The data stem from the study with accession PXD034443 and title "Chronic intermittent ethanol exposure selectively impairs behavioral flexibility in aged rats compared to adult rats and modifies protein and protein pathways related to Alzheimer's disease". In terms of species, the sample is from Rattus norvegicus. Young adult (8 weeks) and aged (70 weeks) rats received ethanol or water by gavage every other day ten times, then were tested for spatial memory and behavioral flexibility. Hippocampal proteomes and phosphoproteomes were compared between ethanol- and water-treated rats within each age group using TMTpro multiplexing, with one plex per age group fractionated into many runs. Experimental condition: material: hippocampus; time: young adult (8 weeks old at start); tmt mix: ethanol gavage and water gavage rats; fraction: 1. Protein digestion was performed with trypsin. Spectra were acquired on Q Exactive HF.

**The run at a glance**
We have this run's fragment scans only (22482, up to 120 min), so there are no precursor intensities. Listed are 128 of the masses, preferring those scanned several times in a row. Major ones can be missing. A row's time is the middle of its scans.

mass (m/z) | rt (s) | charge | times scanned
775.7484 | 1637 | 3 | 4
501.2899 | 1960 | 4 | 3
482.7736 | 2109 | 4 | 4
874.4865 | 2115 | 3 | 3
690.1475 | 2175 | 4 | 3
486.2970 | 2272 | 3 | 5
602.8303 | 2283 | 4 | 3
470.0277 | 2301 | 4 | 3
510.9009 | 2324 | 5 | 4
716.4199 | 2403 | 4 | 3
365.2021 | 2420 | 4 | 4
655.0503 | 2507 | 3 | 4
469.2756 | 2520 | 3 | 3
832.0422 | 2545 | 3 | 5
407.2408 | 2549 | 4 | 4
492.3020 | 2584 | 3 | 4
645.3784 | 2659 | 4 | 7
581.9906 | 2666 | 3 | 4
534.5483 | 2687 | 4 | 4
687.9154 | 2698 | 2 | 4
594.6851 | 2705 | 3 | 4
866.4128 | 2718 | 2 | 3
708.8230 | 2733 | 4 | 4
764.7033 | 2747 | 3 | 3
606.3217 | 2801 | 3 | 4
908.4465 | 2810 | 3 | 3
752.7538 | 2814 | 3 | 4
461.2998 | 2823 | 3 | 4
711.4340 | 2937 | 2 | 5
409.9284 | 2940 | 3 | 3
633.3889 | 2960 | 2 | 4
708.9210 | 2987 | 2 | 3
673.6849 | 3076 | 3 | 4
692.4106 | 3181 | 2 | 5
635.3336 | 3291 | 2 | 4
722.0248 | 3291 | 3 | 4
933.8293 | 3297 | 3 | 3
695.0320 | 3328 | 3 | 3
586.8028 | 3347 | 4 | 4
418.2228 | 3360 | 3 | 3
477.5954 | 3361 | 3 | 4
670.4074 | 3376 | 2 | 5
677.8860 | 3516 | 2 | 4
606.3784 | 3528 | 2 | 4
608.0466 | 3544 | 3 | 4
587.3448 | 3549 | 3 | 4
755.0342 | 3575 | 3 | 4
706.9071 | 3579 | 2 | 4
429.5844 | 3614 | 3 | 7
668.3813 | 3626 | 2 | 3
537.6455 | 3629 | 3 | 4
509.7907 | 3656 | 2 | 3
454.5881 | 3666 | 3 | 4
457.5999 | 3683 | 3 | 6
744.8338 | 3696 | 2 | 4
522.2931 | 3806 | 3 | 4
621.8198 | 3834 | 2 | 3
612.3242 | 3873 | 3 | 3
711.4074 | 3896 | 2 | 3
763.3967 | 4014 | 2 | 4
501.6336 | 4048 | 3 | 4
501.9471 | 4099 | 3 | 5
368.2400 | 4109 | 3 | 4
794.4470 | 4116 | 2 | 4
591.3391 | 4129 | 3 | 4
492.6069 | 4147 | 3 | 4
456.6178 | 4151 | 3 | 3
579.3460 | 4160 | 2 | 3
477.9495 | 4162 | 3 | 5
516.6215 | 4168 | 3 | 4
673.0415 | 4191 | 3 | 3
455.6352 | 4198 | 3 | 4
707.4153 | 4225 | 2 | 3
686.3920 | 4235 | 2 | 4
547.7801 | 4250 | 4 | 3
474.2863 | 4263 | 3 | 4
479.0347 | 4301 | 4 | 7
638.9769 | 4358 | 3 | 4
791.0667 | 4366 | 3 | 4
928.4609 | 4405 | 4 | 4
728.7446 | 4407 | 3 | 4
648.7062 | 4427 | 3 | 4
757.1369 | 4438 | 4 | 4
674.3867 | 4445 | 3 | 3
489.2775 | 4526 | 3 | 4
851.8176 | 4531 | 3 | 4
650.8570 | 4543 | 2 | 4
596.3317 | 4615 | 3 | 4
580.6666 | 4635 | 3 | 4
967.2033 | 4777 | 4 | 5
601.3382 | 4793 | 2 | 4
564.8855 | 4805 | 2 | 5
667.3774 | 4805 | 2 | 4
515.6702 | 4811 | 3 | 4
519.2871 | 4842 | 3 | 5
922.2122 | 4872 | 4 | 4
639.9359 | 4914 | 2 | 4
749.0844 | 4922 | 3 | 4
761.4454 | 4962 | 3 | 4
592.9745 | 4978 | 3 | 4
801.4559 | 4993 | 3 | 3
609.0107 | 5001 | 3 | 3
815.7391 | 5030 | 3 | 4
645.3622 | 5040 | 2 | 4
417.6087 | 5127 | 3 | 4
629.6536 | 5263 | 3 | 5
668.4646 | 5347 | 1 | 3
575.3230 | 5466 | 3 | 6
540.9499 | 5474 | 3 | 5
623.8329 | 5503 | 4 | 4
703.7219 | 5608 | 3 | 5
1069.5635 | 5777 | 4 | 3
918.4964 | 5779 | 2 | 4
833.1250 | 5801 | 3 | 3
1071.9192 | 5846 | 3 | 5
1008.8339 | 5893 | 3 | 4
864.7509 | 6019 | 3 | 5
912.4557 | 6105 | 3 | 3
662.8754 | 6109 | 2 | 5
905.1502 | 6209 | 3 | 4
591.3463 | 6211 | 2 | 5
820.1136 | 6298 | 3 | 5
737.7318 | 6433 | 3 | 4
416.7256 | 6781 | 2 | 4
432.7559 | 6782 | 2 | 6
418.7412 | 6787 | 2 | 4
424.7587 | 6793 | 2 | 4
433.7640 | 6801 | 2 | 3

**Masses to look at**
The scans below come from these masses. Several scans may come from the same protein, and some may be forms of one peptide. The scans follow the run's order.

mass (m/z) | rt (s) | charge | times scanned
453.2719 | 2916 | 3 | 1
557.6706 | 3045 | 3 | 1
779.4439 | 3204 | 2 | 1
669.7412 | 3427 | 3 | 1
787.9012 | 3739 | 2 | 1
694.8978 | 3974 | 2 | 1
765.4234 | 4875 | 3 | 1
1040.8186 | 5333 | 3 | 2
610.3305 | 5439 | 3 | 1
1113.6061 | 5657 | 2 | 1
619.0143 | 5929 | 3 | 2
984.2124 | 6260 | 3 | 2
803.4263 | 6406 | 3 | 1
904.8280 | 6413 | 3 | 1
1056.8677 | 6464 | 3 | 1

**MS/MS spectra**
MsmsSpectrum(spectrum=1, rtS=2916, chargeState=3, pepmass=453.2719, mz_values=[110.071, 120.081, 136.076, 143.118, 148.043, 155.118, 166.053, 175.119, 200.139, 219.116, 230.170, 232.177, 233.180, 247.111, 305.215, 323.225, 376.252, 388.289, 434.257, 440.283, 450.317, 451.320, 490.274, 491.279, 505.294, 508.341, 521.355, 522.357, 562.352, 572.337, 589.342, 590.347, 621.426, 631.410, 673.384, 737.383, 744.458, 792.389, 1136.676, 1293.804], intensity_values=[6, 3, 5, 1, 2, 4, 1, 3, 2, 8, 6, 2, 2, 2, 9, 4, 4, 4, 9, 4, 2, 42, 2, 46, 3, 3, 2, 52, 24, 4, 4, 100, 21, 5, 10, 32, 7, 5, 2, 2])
Ion assignments: y1 451.320 | y2 522.357 | y3 621.426 | b1 434.257 | b2 491.279 | b3 590.347 | b4 737.383 | b3-H2O 572.337 | b4-CH4SO 673.384 | a3 562.352 | internal VM(ox)-CO 219.116 | internal VM(ox) 247.111 | cleaved tag 305.215
Leading candidate: (tmtpro)-EGVM(ox)VAK(tmtpro)
Match confidence: confident, 99%
Source protein: Plectin (Plec, P30427) (or a close relative)

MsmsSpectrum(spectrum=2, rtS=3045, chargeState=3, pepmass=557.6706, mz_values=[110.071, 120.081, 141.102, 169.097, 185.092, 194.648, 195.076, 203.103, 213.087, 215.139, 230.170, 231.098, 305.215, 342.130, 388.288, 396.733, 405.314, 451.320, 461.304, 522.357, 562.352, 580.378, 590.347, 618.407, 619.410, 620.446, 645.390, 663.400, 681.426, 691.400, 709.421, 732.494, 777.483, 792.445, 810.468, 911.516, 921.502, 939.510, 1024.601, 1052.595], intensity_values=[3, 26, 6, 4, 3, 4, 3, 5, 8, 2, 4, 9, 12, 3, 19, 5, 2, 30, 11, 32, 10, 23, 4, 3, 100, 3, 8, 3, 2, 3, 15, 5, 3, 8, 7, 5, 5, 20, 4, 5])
Ion assignments: y1 451.320 | y2 522.357 | y3 619.410 | y4 732.494 | b2 580.378 | b3 709.421 | b4 810.468 | b5 939.510 | b6 1052.595 | b4-H2O++ 396.733 | b5-H2O 921.502 | a3 681.426 | a5 911.516 | a6 1024.601 | internal PA-CO 141.102 | internal PA 169.097 | internal ET-CO 203.103 | internal ET-H2O 213.087 | internal ET 231.098 | internal K(tmtpro)E 562.352 | internal K(tmtpro)ET-H2O 645.390 | internal K(tmtpro)ET 663.400 | internal K(tmtpro)ETE 792.445 | imm. F 120.081 | cleaved tag 305.215
Leading candidate: FK(tmtpro)ETELPAK(tmtpro)
Match confidence: confident, 99%
Source protein: Plectin (Plec, P30427)

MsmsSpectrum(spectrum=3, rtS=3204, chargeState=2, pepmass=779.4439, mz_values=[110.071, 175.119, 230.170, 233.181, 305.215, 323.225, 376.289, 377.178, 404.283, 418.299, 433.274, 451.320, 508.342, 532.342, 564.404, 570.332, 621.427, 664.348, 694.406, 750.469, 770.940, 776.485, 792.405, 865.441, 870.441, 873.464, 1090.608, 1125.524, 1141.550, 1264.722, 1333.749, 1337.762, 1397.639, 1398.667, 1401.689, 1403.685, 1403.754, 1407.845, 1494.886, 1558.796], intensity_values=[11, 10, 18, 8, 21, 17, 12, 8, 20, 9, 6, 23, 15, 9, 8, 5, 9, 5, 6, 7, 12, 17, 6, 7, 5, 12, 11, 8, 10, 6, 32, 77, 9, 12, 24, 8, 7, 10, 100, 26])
Ion assignments: y1 451.320 | y2 508.342 | y3 621.427 | y4 750.469 | b1 404.283 | b2 532.342 | y7-CH4SO 1090.608 | b5-CH4SO 873.464 | a1 376.289 | cleaved tag 305.215
Leading candidate: (tmtpro)-VQM(ox)EELGK(tmtpro)
Match confidence: confident, 99%
Source protein: Plectin (Plec, P30427)

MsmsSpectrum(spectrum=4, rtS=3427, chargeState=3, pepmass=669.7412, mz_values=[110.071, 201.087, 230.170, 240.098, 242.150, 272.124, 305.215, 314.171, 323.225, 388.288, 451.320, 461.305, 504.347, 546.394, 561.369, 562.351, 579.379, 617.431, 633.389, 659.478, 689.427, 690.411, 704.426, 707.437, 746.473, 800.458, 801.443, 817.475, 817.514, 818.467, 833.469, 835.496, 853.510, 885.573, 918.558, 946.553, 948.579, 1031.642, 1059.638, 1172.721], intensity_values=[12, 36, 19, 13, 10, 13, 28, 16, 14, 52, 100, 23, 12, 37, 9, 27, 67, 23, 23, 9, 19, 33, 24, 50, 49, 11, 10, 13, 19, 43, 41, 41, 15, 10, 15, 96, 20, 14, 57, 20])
Ion assignments: y1 451.320 | y2 579.379 | y3 707.437 | y4 835.496 | y5 948.579 | b2 546.394 | b3 617.431 | b4 746.473 | b5 817.514 | b6 946.553 | b7 1059.638 | b8 1172.721 | y2-H2O 561.369 | y2-NH3 562.351 | y3-H2O 689.427 | y3-NH3 690.411 | y4-NH3 818.467 | a6 918.558 | a7 1031.642 | internal AE 201.087 | internal LQ 242.150 | internal AEA 272.124 | internal AEL 314.171 | internal K(tmtpro)A 504.347 | internal K(tmtpro)AE 633.389 | internal K(tmtpro)AEA 704.426 | cleaved tag 305.215
Leading candidate: LK(tmtpro)AEAELLQQQK(tmtpro)
Match confidence: confident, 99%
Source protein: Plectin (Plec, P30427)

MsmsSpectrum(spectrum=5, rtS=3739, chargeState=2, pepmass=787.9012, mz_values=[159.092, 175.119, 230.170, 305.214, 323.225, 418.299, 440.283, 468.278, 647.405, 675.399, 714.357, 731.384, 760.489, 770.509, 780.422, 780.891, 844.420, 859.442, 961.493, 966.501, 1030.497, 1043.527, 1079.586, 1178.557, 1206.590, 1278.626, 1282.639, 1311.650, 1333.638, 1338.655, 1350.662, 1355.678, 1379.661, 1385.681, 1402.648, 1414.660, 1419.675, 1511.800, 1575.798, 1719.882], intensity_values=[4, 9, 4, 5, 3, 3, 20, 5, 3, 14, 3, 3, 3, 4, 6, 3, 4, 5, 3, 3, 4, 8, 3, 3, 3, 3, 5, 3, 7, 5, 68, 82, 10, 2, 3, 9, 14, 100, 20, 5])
Ion assignments: y1 175.119 | y5 731.384 | y6 859.442 | b1 468.278 | b4 844.420 | b5 1030.497 | y5-NH3 714.357 | y8-CH4SO 1043.527 | b4-CH4SO 780.422 | b5-CH4SO 966.501 | b6-CH4SO 1079.586 | a1 440.283 | imm. W 159.092 | cleaved tag 305.214
Leading candidate: (tmtpro)-YM(ox)TQWIQER
Match confidence: probable, 90%
Source protein: Glycerophosphocholine cholinephosphodiesterase ENPP6 (Enpp6, B0BND0)

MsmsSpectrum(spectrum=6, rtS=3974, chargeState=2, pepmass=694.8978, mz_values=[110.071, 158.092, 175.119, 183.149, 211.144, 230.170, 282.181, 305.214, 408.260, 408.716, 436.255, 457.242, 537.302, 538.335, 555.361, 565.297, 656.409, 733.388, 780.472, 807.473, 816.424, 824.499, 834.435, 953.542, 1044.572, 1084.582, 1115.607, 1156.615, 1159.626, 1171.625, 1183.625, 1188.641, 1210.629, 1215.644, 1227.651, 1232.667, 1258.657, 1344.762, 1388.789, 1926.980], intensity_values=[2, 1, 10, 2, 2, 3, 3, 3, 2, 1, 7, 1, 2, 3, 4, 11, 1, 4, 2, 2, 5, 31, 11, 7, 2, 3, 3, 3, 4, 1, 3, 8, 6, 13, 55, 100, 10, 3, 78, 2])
Ion assignments: y1 175.119 | y5 555.361 | y6 656.409 | y8 824.499 | y9 953.542 | b1 436.255 | b2 565.297 | b4 733.388 | b5 834.435 | b7 1044.572 | b8 1115.607 | y1-NH3 158.092 | y5-NH3 538.335 | y8-NH3 807.473 | b5-H2O 816.424 | a1 408.260 | a2 537.302 | p 1388.789 | internal PLA 282.181 | cleaved tag 305.214
Leading candidate: (tmtpro)-MEPATPLAVR
Match confidence: confident, 99%
Source protein: Rab3 GTPase-activating protein non-catalytic subunit (Rab3gap2, Q5U1Z0)

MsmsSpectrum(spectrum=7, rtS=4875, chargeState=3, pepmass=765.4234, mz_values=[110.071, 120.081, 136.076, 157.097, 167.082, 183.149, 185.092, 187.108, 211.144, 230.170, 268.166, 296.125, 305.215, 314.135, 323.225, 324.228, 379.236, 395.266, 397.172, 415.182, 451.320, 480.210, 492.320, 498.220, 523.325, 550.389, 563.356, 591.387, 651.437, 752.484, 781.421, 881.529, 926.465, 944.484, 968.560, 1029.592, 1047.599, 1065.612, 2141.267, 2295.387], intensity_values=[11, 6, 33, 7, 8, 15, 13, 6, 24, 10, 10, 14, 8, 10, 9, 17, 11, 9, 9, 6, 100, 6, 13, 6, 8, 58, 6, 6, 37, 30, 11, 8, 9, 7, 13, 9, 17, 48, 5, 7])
Ion assignments: y1 451.320 | y2 550.389 | y3 651.437 | y4 752.484 | y5 881.529 | y6 968.560 | y7 1065.612 | b2 187.108 | y7-H2O 1047.599 | b3-H2O 268.166 | b6-H2O 591.387 | internal PS-CO 157.097 | internal PS-H2O 167.082 | internal PL-CO 183.149 | internal PS 185.092 | internal PL 211.144 | internal PSE-H2O 296.125 | internal PSE 314.135 | internal PLI 324.228 | internal PLIA 395.266 | internal PSET 415.182 | internal PLIAQ 523.325 | imm. Y 136.076 | cleaved tag 305.215
Leading candidate: VSVPLIAQGNSYPSETTVK(tmtpro)
Match confidence: probable, 90%
Source protein: Laminin subunit gamma-1 (Lamc1, F1MAA7)

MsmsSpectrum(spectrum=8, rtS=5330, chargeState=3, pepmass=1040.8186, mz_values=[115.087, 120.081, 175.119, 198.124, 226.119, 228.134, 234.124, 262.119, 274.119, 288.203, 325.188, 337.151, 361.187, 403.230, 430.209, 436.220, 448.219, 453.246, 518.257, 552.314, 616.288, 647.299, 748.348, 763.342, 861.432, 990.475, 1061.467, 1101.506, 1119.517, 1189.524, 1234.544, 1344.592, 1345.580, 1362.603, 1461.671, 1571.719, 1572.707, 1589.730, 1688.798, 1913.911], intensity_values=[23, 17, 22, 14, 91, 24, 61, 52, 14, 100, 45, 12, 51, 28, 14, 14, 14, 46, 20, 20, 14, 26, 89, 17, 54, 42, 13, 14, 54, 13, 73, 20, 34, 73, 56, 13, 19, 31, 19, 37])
Ion assignments: y1 175.119 | y2 288.203 | y3 403.230 | y4 518.257 | y5 647.299 | y6 748.348 | y7 861.432 | y8 990.475 | y9 1119.517 | y10 1234.544 | y11 1362.603 | y12 1461.671 | y13 1589.730 | y14 1688.798 | y16 1913.911 | b2 262.119 | b3 361.187 | b4 448.219 | b6 763.342 | y9-H2O 1101.506 | y11-H2O 1344.592 | y11-NH3 1345.580 | y13-H2O 1571.719 | y13-NH3 1572.707 | b4-H2O 430.209 | b5-H2O 616.288 | b9-H2O 1061.467 | b10-H2O 1189.524 | a2 234.124 | internal QP-CO 198.124 | internal QP 226.119 | internal QV 228.134 | internal SW 274.119 | internal PQV 325.188 | internal QPQV 453.246 | internal PQVQV 552.314 | imm. F 120.081
Leading candidate: NFVSWESQTQPQVQVQDEEITEDDLR
Match confidence: confident, 99%
Source protein: Syntaxin-7 (Stx7, O70257)

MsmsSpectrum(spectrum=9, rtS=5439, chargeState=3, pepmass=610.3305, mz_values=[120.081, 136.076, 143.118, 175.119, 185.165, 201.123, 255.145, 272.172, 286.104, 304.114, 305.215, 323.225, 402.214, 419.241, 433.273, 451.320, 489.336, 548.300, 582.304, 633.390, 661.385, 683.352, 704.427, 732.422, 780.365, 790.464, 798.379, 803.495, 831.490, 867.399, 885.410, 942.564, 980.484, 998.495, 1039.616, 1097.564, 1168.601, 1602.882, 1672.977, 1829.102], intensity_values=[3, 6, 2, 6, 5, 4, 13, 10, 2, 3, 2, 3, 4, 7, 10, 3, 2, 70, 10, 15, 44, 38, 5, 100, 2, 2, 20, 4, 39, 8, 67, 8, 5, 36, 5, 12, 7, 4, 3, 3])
Ion assignments: y1 175.119 | y2 272.172 | y3 419.241 | y4 582.304 | y5 683.352 | y6 798.379 | y7 885.410 | y8 998.495 | y9 1097.564 | y10 1168.601 | b1 433.273 | b2 548.300 | b3 661.385 | b4 732.422 | b5 831.490 | y2-NH3 255.145 | y3-NH3 402.214 | y6-H2O 780.365 | y7-H2O 867.399 | y8-H2O 980.484 | a3 633.390 | a4 704.427 | a5 803.495 | internal IS 201.123 | internal SDT-H2O 286.104 | internal SDT 304.114 | imm. F 120.081 | imm. Y 136.076 | cleaved tag 305.215
Leading candidate: (tmtpro)-QDIAVISDTYFPR
Match confidence: confident, 99%
Source protein: Laminin subunit gamma-1 (Lamc1, F1MAA7)

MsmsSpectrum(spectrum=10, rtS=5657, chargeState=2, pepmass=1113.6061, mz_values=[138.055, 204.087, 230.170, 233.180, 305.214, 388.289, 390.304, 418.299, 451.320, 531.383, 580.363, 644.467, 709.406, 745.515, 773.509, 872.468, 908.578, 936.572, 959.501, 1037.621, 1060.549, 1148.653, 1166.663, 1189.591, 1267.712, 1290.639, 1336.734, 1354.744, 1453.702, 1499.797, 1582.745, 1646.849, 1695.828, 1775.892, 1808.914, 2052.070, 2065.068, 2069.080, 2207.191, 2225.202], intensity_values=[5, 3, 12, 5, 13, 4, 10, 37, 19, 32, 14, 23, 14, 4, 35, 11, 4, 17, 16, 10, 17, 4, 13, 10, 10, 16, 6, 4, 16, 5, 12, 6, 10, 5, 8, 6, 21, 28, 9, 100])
Ion assignments: y1 451.320 | y2 580.363 | y3 709.406 | y4 872.468 | y5 959.501 | y6 1060.549 | y7 1189.591 | y8 1290.639 | y9 1453.702 | y10 1582.745 | y11 1695.828 | y12 1808.914 | b1 418.299 | b2 531.383 | b3 644.467 | b4 773.509 | b5 936.572 | b6 1037.621 | b7 1166.663 | b8 1267.712 | b9 1354.744 | b11 1646.849 | b12 1775.892 | b7-H2O 1148.653 | b9-H2O 1336.734 | b10-H2O 1499.797 | a1 390.304 | a4 745.515 | a5 908.578 | cleaved tag 305.214
Leading candidate: (tmtpro)-LLLEYTETSYEEK(tmtpro)
Match confidence: confident, 99%
Source protein: Glutathione S-transferase (Gstm6, F7F2N4)

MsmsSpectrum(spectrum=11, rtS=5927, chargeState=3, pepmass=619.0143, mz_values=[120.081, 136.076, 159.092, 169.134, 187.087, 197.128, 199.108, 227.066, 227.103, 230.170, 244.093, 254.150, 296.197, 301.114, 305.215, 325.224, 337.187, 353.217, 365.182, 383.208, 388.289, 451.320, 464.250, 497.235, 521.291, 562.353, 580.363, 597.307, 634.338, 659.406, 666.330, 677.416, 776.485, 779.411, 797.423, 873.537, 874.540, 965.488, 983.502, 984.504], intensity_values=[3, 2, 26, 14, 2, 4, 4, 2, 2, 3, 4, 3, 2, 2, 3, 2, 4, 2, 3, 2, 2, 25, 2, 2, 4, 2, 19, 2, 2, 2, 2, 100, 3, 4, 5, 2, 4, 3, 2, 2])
Ion assignments: y1 451.320 | y2 580.363 | y3 677.416 | y4 776.485 | y5 873.537 | b2 244.093 | b3 301.114 | b5 497.235 | y2-H2O 562.353 | y3-H2O 659.406 | b2-NH3 227.066 | internal PV-CO 169.134 | internal PV 197.128 | internal PE-CO 199.108 | internal PE 227.103 | internal GPV 254.150 | internal PVV 296.197 | internal GPVV 353.217 | internal WPV 383.208 | imm. W 159.092 | cleaved tag 305.215
Leading candidate: DQGPVVSLWPVPEK(tmtpro)
Match confidence: confident, 99%
Source protein: Glycerophosphocholine cholinephosphodiesterase ENPP6 (Enpp6, B0BND0)

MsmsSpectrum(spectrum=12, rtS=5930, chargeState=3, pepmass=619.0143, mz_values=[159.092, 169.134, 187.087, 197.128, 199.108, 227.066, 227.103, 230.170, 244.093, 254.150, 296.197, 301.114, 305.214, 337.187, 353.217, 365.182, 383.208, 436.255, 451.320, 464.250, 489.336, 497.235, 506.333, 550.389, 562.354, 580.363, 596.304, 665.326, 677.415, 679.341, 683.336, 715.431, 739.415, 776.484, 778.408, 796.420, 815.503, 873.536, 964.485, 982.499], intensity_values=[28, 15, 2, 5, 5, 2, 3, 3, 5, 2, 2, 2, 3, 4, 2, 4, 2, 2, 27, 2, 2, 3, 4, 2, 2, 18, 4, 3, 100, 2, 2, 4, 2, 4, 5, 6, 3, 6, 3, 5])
The same precursor as scan 11 and at about the same time. The peaks in common include scan 11's b2, b3, b5, y1, y2, y3, y4 and y5.
Ion assignments: y1 451.320 | y2 580.363 | y3 677.415 | y4 776.484 | y5 873.536 | b2 244.093 | b3 301.114 | b5 497.235 | b6 596.304 | b7 683.336 | b8 796.420 | b9 982.499 | y2-H2O 562.354 | b2-NH3 227.066 | b7-H2O 665.326 | b8-H2O 778.408 | b9-H2O 964.485 | internal PV-CO 169.134 | internal PV 197.128 | internal PE-CO 199.108 | internal PE 227.103 | internal GPV 254.150 | internal PVV 296.197 | internal GPVV 353.217 | internal WPV 383.208 | imm. W 159.092 | cleaved tag 305.214
Leading candidate: DQGPVVSLWPVPEK(tmtpro)
Match confidence: confident, 99%
Source protein: Glycerophosphocholine cholinephosphodiesterase ENPP6 (Enpp6, B0BND0)

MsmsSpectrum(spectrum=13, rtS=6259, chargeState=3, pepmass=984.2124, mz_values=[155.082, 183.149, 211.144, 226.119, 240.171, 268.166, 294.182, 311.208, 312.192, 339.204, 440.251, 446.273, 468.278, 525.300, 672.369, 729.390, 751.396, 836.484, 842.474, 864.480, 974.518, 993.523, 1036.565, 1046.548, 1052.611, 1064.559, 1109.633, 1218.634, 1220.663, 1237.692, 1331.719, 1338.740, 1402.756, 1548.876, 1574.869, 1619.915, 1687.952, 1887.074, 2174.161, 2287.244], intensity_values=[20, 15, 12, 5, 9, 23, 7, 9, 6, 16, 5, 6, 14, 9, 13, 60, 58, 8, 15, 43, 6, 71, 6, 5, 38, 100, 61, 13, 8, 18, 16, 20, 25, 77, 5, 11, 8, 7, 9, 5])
Ion assignments: y4 446.273 | y6 672.369 | y7 729.390 | y8 842.474 | y10 1052.611 | y11 1109.633 | y12 1237.692 | y13 1338.740 | y15 1548.876 | y16 1619.915 | y19 1887.074 | b1 468.278 | b2 525.300 | b4 751.396 | b5 864.480 | b6 993.523 | b7 1064.559 | b9 1218.634 | b10 1331.719 | b11 1402.756 | y12-NH3 1220.663 | b7-H2O 1046.548 | a5 836.484 | a7 1036.565 | internal GP 155.082 | internal PL-CO 183.149 | internal PL 211.144 | internal APG 226.119 | internal PGL 268.166 | internal PLT-H2O 294.182 | internal PLT 312.192 | internal APGL 339.204 | internal PLTQ 440.251
Leading candidate: (tmtpro)-YGPEIEAPGLAPLTQGPLLGPEAVTR
Match confidence: confident, 99%
Source protein: Extracellular leucine-rich repeat and fibronectin type III domain containing 1 (Elfn1, D3ZZ44)

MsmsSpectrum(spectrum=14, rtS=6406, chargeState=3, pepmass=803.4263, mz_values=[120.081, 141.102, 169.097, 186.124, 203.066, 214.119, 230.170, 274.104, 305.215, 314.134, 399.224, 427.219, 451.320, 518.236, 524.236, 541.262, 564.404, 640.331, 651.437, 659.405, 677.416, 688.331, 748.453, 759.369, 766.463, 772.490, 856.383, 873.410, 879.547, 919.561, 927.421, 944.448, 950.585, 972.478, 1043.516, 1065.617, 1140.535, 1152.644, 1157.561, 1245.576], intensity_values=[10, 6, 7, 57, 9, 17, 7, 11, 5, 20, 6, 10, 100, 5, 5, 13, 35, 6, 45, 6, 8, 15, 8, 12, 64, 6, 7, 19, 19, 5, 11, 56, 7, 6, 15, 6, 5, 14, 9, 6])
Ion assignments: y1 451.320 | y2 564.404 | y3 651.437 | y4 766.463 | y5 879.547 | y6 950.585 | y7 1065.617 | y8 1152.644 | b2 214.119 | b6 640.331 | b9 972.478 | b11 1157.561 | y4-H2O 748.453 | b11-NH3 1140.535 | a2 186.124 | internal SD 203.066 | internal SDA 274.104 | internal PTD 314.134 | internal PTDI 427.219 | internal PTDIN 541.262 | internal PTDINF 688.331 | imm. F 120.081 | cleaved tag 305.215
Leading candidate: NVPTDINFANAVSDALDSLK(tmtpro)
Match confidence: confident, 99%
Source protein: Glycerophosphocholine cholinephosphodiesterase ENPP6 (Enpp6, B0BND0)

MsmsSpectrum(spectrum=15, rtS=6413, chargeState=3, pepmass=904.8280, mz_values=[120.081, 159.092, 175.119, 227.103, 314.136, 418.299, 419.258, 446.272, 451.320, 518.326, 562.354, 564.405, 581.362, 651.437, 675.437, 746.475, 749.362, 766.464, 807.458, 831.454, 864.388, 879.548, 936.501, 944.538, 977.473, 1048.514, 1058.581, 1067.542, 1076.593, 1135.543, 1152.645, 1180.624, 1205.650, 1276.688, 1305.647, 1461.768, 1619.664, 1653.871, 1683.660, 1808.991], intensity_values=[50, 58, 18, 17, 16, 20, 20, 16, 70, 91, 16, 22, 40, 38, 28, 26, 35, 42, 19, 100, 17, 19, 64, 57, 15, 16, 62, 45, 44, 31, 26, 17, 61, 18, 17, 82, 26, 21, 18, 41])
Against scan 14, this peptide measures about 304.21 Da heavier. Recurring here: that scan's y1, y2, y3, y4, y5 and y8. Moved by the same mass: scan 14's b2 to 518.326, b6 to 944.538, b9 to 1276.688, b11 to 1461.768.
Ion assignments: y1 451.320 | y2 564.405 | y3 651.437 | y4 766.464 | y5 879.548 | y8 1152.645 | b1 419.258 | b2 518.326 | b5 831.454 | b6 944.538 | b7 1058.581 | b8 1205.650 | b9 1276.688 | b11 1461.768 | internal PTD 314.136 | imm. F 120.081
Leading candidate: (tmtpro)-NVPTDINFANAVSDALDSLK(tmtpro)
Match confidence: confident, 99%
Source protein: Glycerophosphocholine cholinephosphodiesterase ENPP6 (Enpp6, B0BND0)

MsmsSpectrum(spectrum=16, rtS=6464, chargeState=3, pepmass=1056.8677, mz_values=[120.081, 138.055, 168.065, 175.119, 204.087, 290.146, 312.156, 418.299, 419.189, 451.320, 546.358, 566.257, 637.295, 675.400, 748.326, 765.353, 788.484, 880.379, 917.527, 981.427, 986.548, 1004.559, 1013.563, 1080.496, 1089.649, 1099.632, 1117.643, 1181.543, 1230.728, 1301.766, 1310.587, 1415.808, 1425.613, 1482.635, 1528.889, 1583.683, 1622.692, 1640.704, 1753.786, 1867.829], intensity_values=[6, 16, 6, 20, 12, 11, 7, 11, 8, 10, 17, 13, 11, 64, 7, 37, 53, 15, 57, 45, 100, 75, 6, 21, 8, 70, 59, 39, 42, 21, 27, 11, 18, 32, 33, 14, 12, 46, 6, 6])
Ion assignments: y1 175.119 | y2 290.146 | y3 419.189 | y4 566.257 | y5 637.295 | y6 765.353 | y7 880.379 | y8 981.427 | y9 1080.496 | y10 1181.543 | y11 1310.587 | y12 1425.613 | y13 1482.635 | y14 1583.683 | y15 1640.704 | y16 1753.786 | y17 1867.829 | b1 418.299 | b2 546.358 | b3 675.400 | b4 788.484 | b5 917.527 | b6 1004.559 | b7 1117.643 | b8 1230.728 | b9 1301.766 | b10 1415.808 | b11 1528.889 | y6-NH3 748.326 | y15-H2O 1622.692 | b6-H2O 986.548 | b7-H2O 1099.632 | a7 1089.649 | imm. F 120.081
Leading candidate: (tmtpro)-LQELESLIANLGTGDETVTDQAFEDR
Match confidence: confident, 99%
Source protein: Laminin subunit gamma-1 (Lamc1, F1MAA7)

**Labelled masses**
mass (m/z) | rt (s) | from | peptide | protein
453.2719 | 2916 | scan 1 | (tmtpro)-EGVM(ox)VAK(tmtpro) | Plec (or a close relative)
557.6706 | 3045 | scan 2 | FK(tmtpro)ETELPAK(tmtpro) | Plec
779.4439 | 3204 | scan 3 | (tmtpro)-VQM(ox)EELGK(tmtpro) | Plec
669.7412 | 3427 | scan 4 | LK(tmtpro)AEAELLQQQK(tmtpro) | Plec
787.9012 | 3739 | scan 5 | (tmtpro)-YM(ox)TQWIQER | Enpp6
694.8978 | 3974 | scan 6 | (tmtpro)-MEPATPLAVR | Rab3gap2
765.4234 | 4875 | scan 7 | VSVPLIAQGNSYPSETTVK(tmtpro) | Lamc1
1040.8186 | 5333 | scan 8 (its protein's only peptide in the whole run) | NFVSWESQTQPQVQVQDEEITEDDLR | Stx7 (rests on one peptide)
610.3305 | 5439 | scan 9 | (tmtpro)-QDIAVISDTYFPR | Lamc1
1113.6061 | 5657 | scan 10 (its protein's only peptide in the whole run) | (tmtpro)-LLLEYTETSYEEK(tmtpro) | Gstm6 (rests on one peptide)
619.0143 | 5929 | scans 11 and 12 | DQGPVVSLWPVPEK(tmtpro) | Enpp6
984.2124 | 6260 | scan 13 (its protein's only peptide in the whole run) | (tmtpro)-YGPEIEAPGLAPLTQGPLLGPEAVTR | Elfn1 (rests on one peptide)
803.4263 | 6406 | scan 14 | NVPTDINFANAVSDALDSLK(tmtpro) | Enpp6
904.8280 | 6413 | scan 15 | (tmtpro)-NVPTDINFANAVSDALDSLK(tmtpro) | Enpp6
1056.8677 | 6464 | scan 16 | (tmtpro)-LQELESLIANLGTGDETVTDQAFEDR | Lamc1

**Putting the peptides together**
- Scans 1, 2, 3 and 4: 4 peptides of Plectin (Plec, P30427). These scans cover residues 22-28, 467-475, 2375-2382 and 2465-2476 of its 4687 residues. 1 of the peptides could also come from a close relative.
- Scans 5, 11, 12, 14 and 15: 3 peptides of Glycerophosphocholine cholinephosphodiesterase ENPP6 (Enpp6, B0BND0). These scans cover residues 159-178, 219-227 and 269-282 of its 440 residues.
- Scans 7, 9 and 16: 3 peptides of Laminin subunit gamma-1 (Lamc1, F1MAA7). These scans cover residues 543-555, 602-620 and 1047-1072 of its 1607 residues.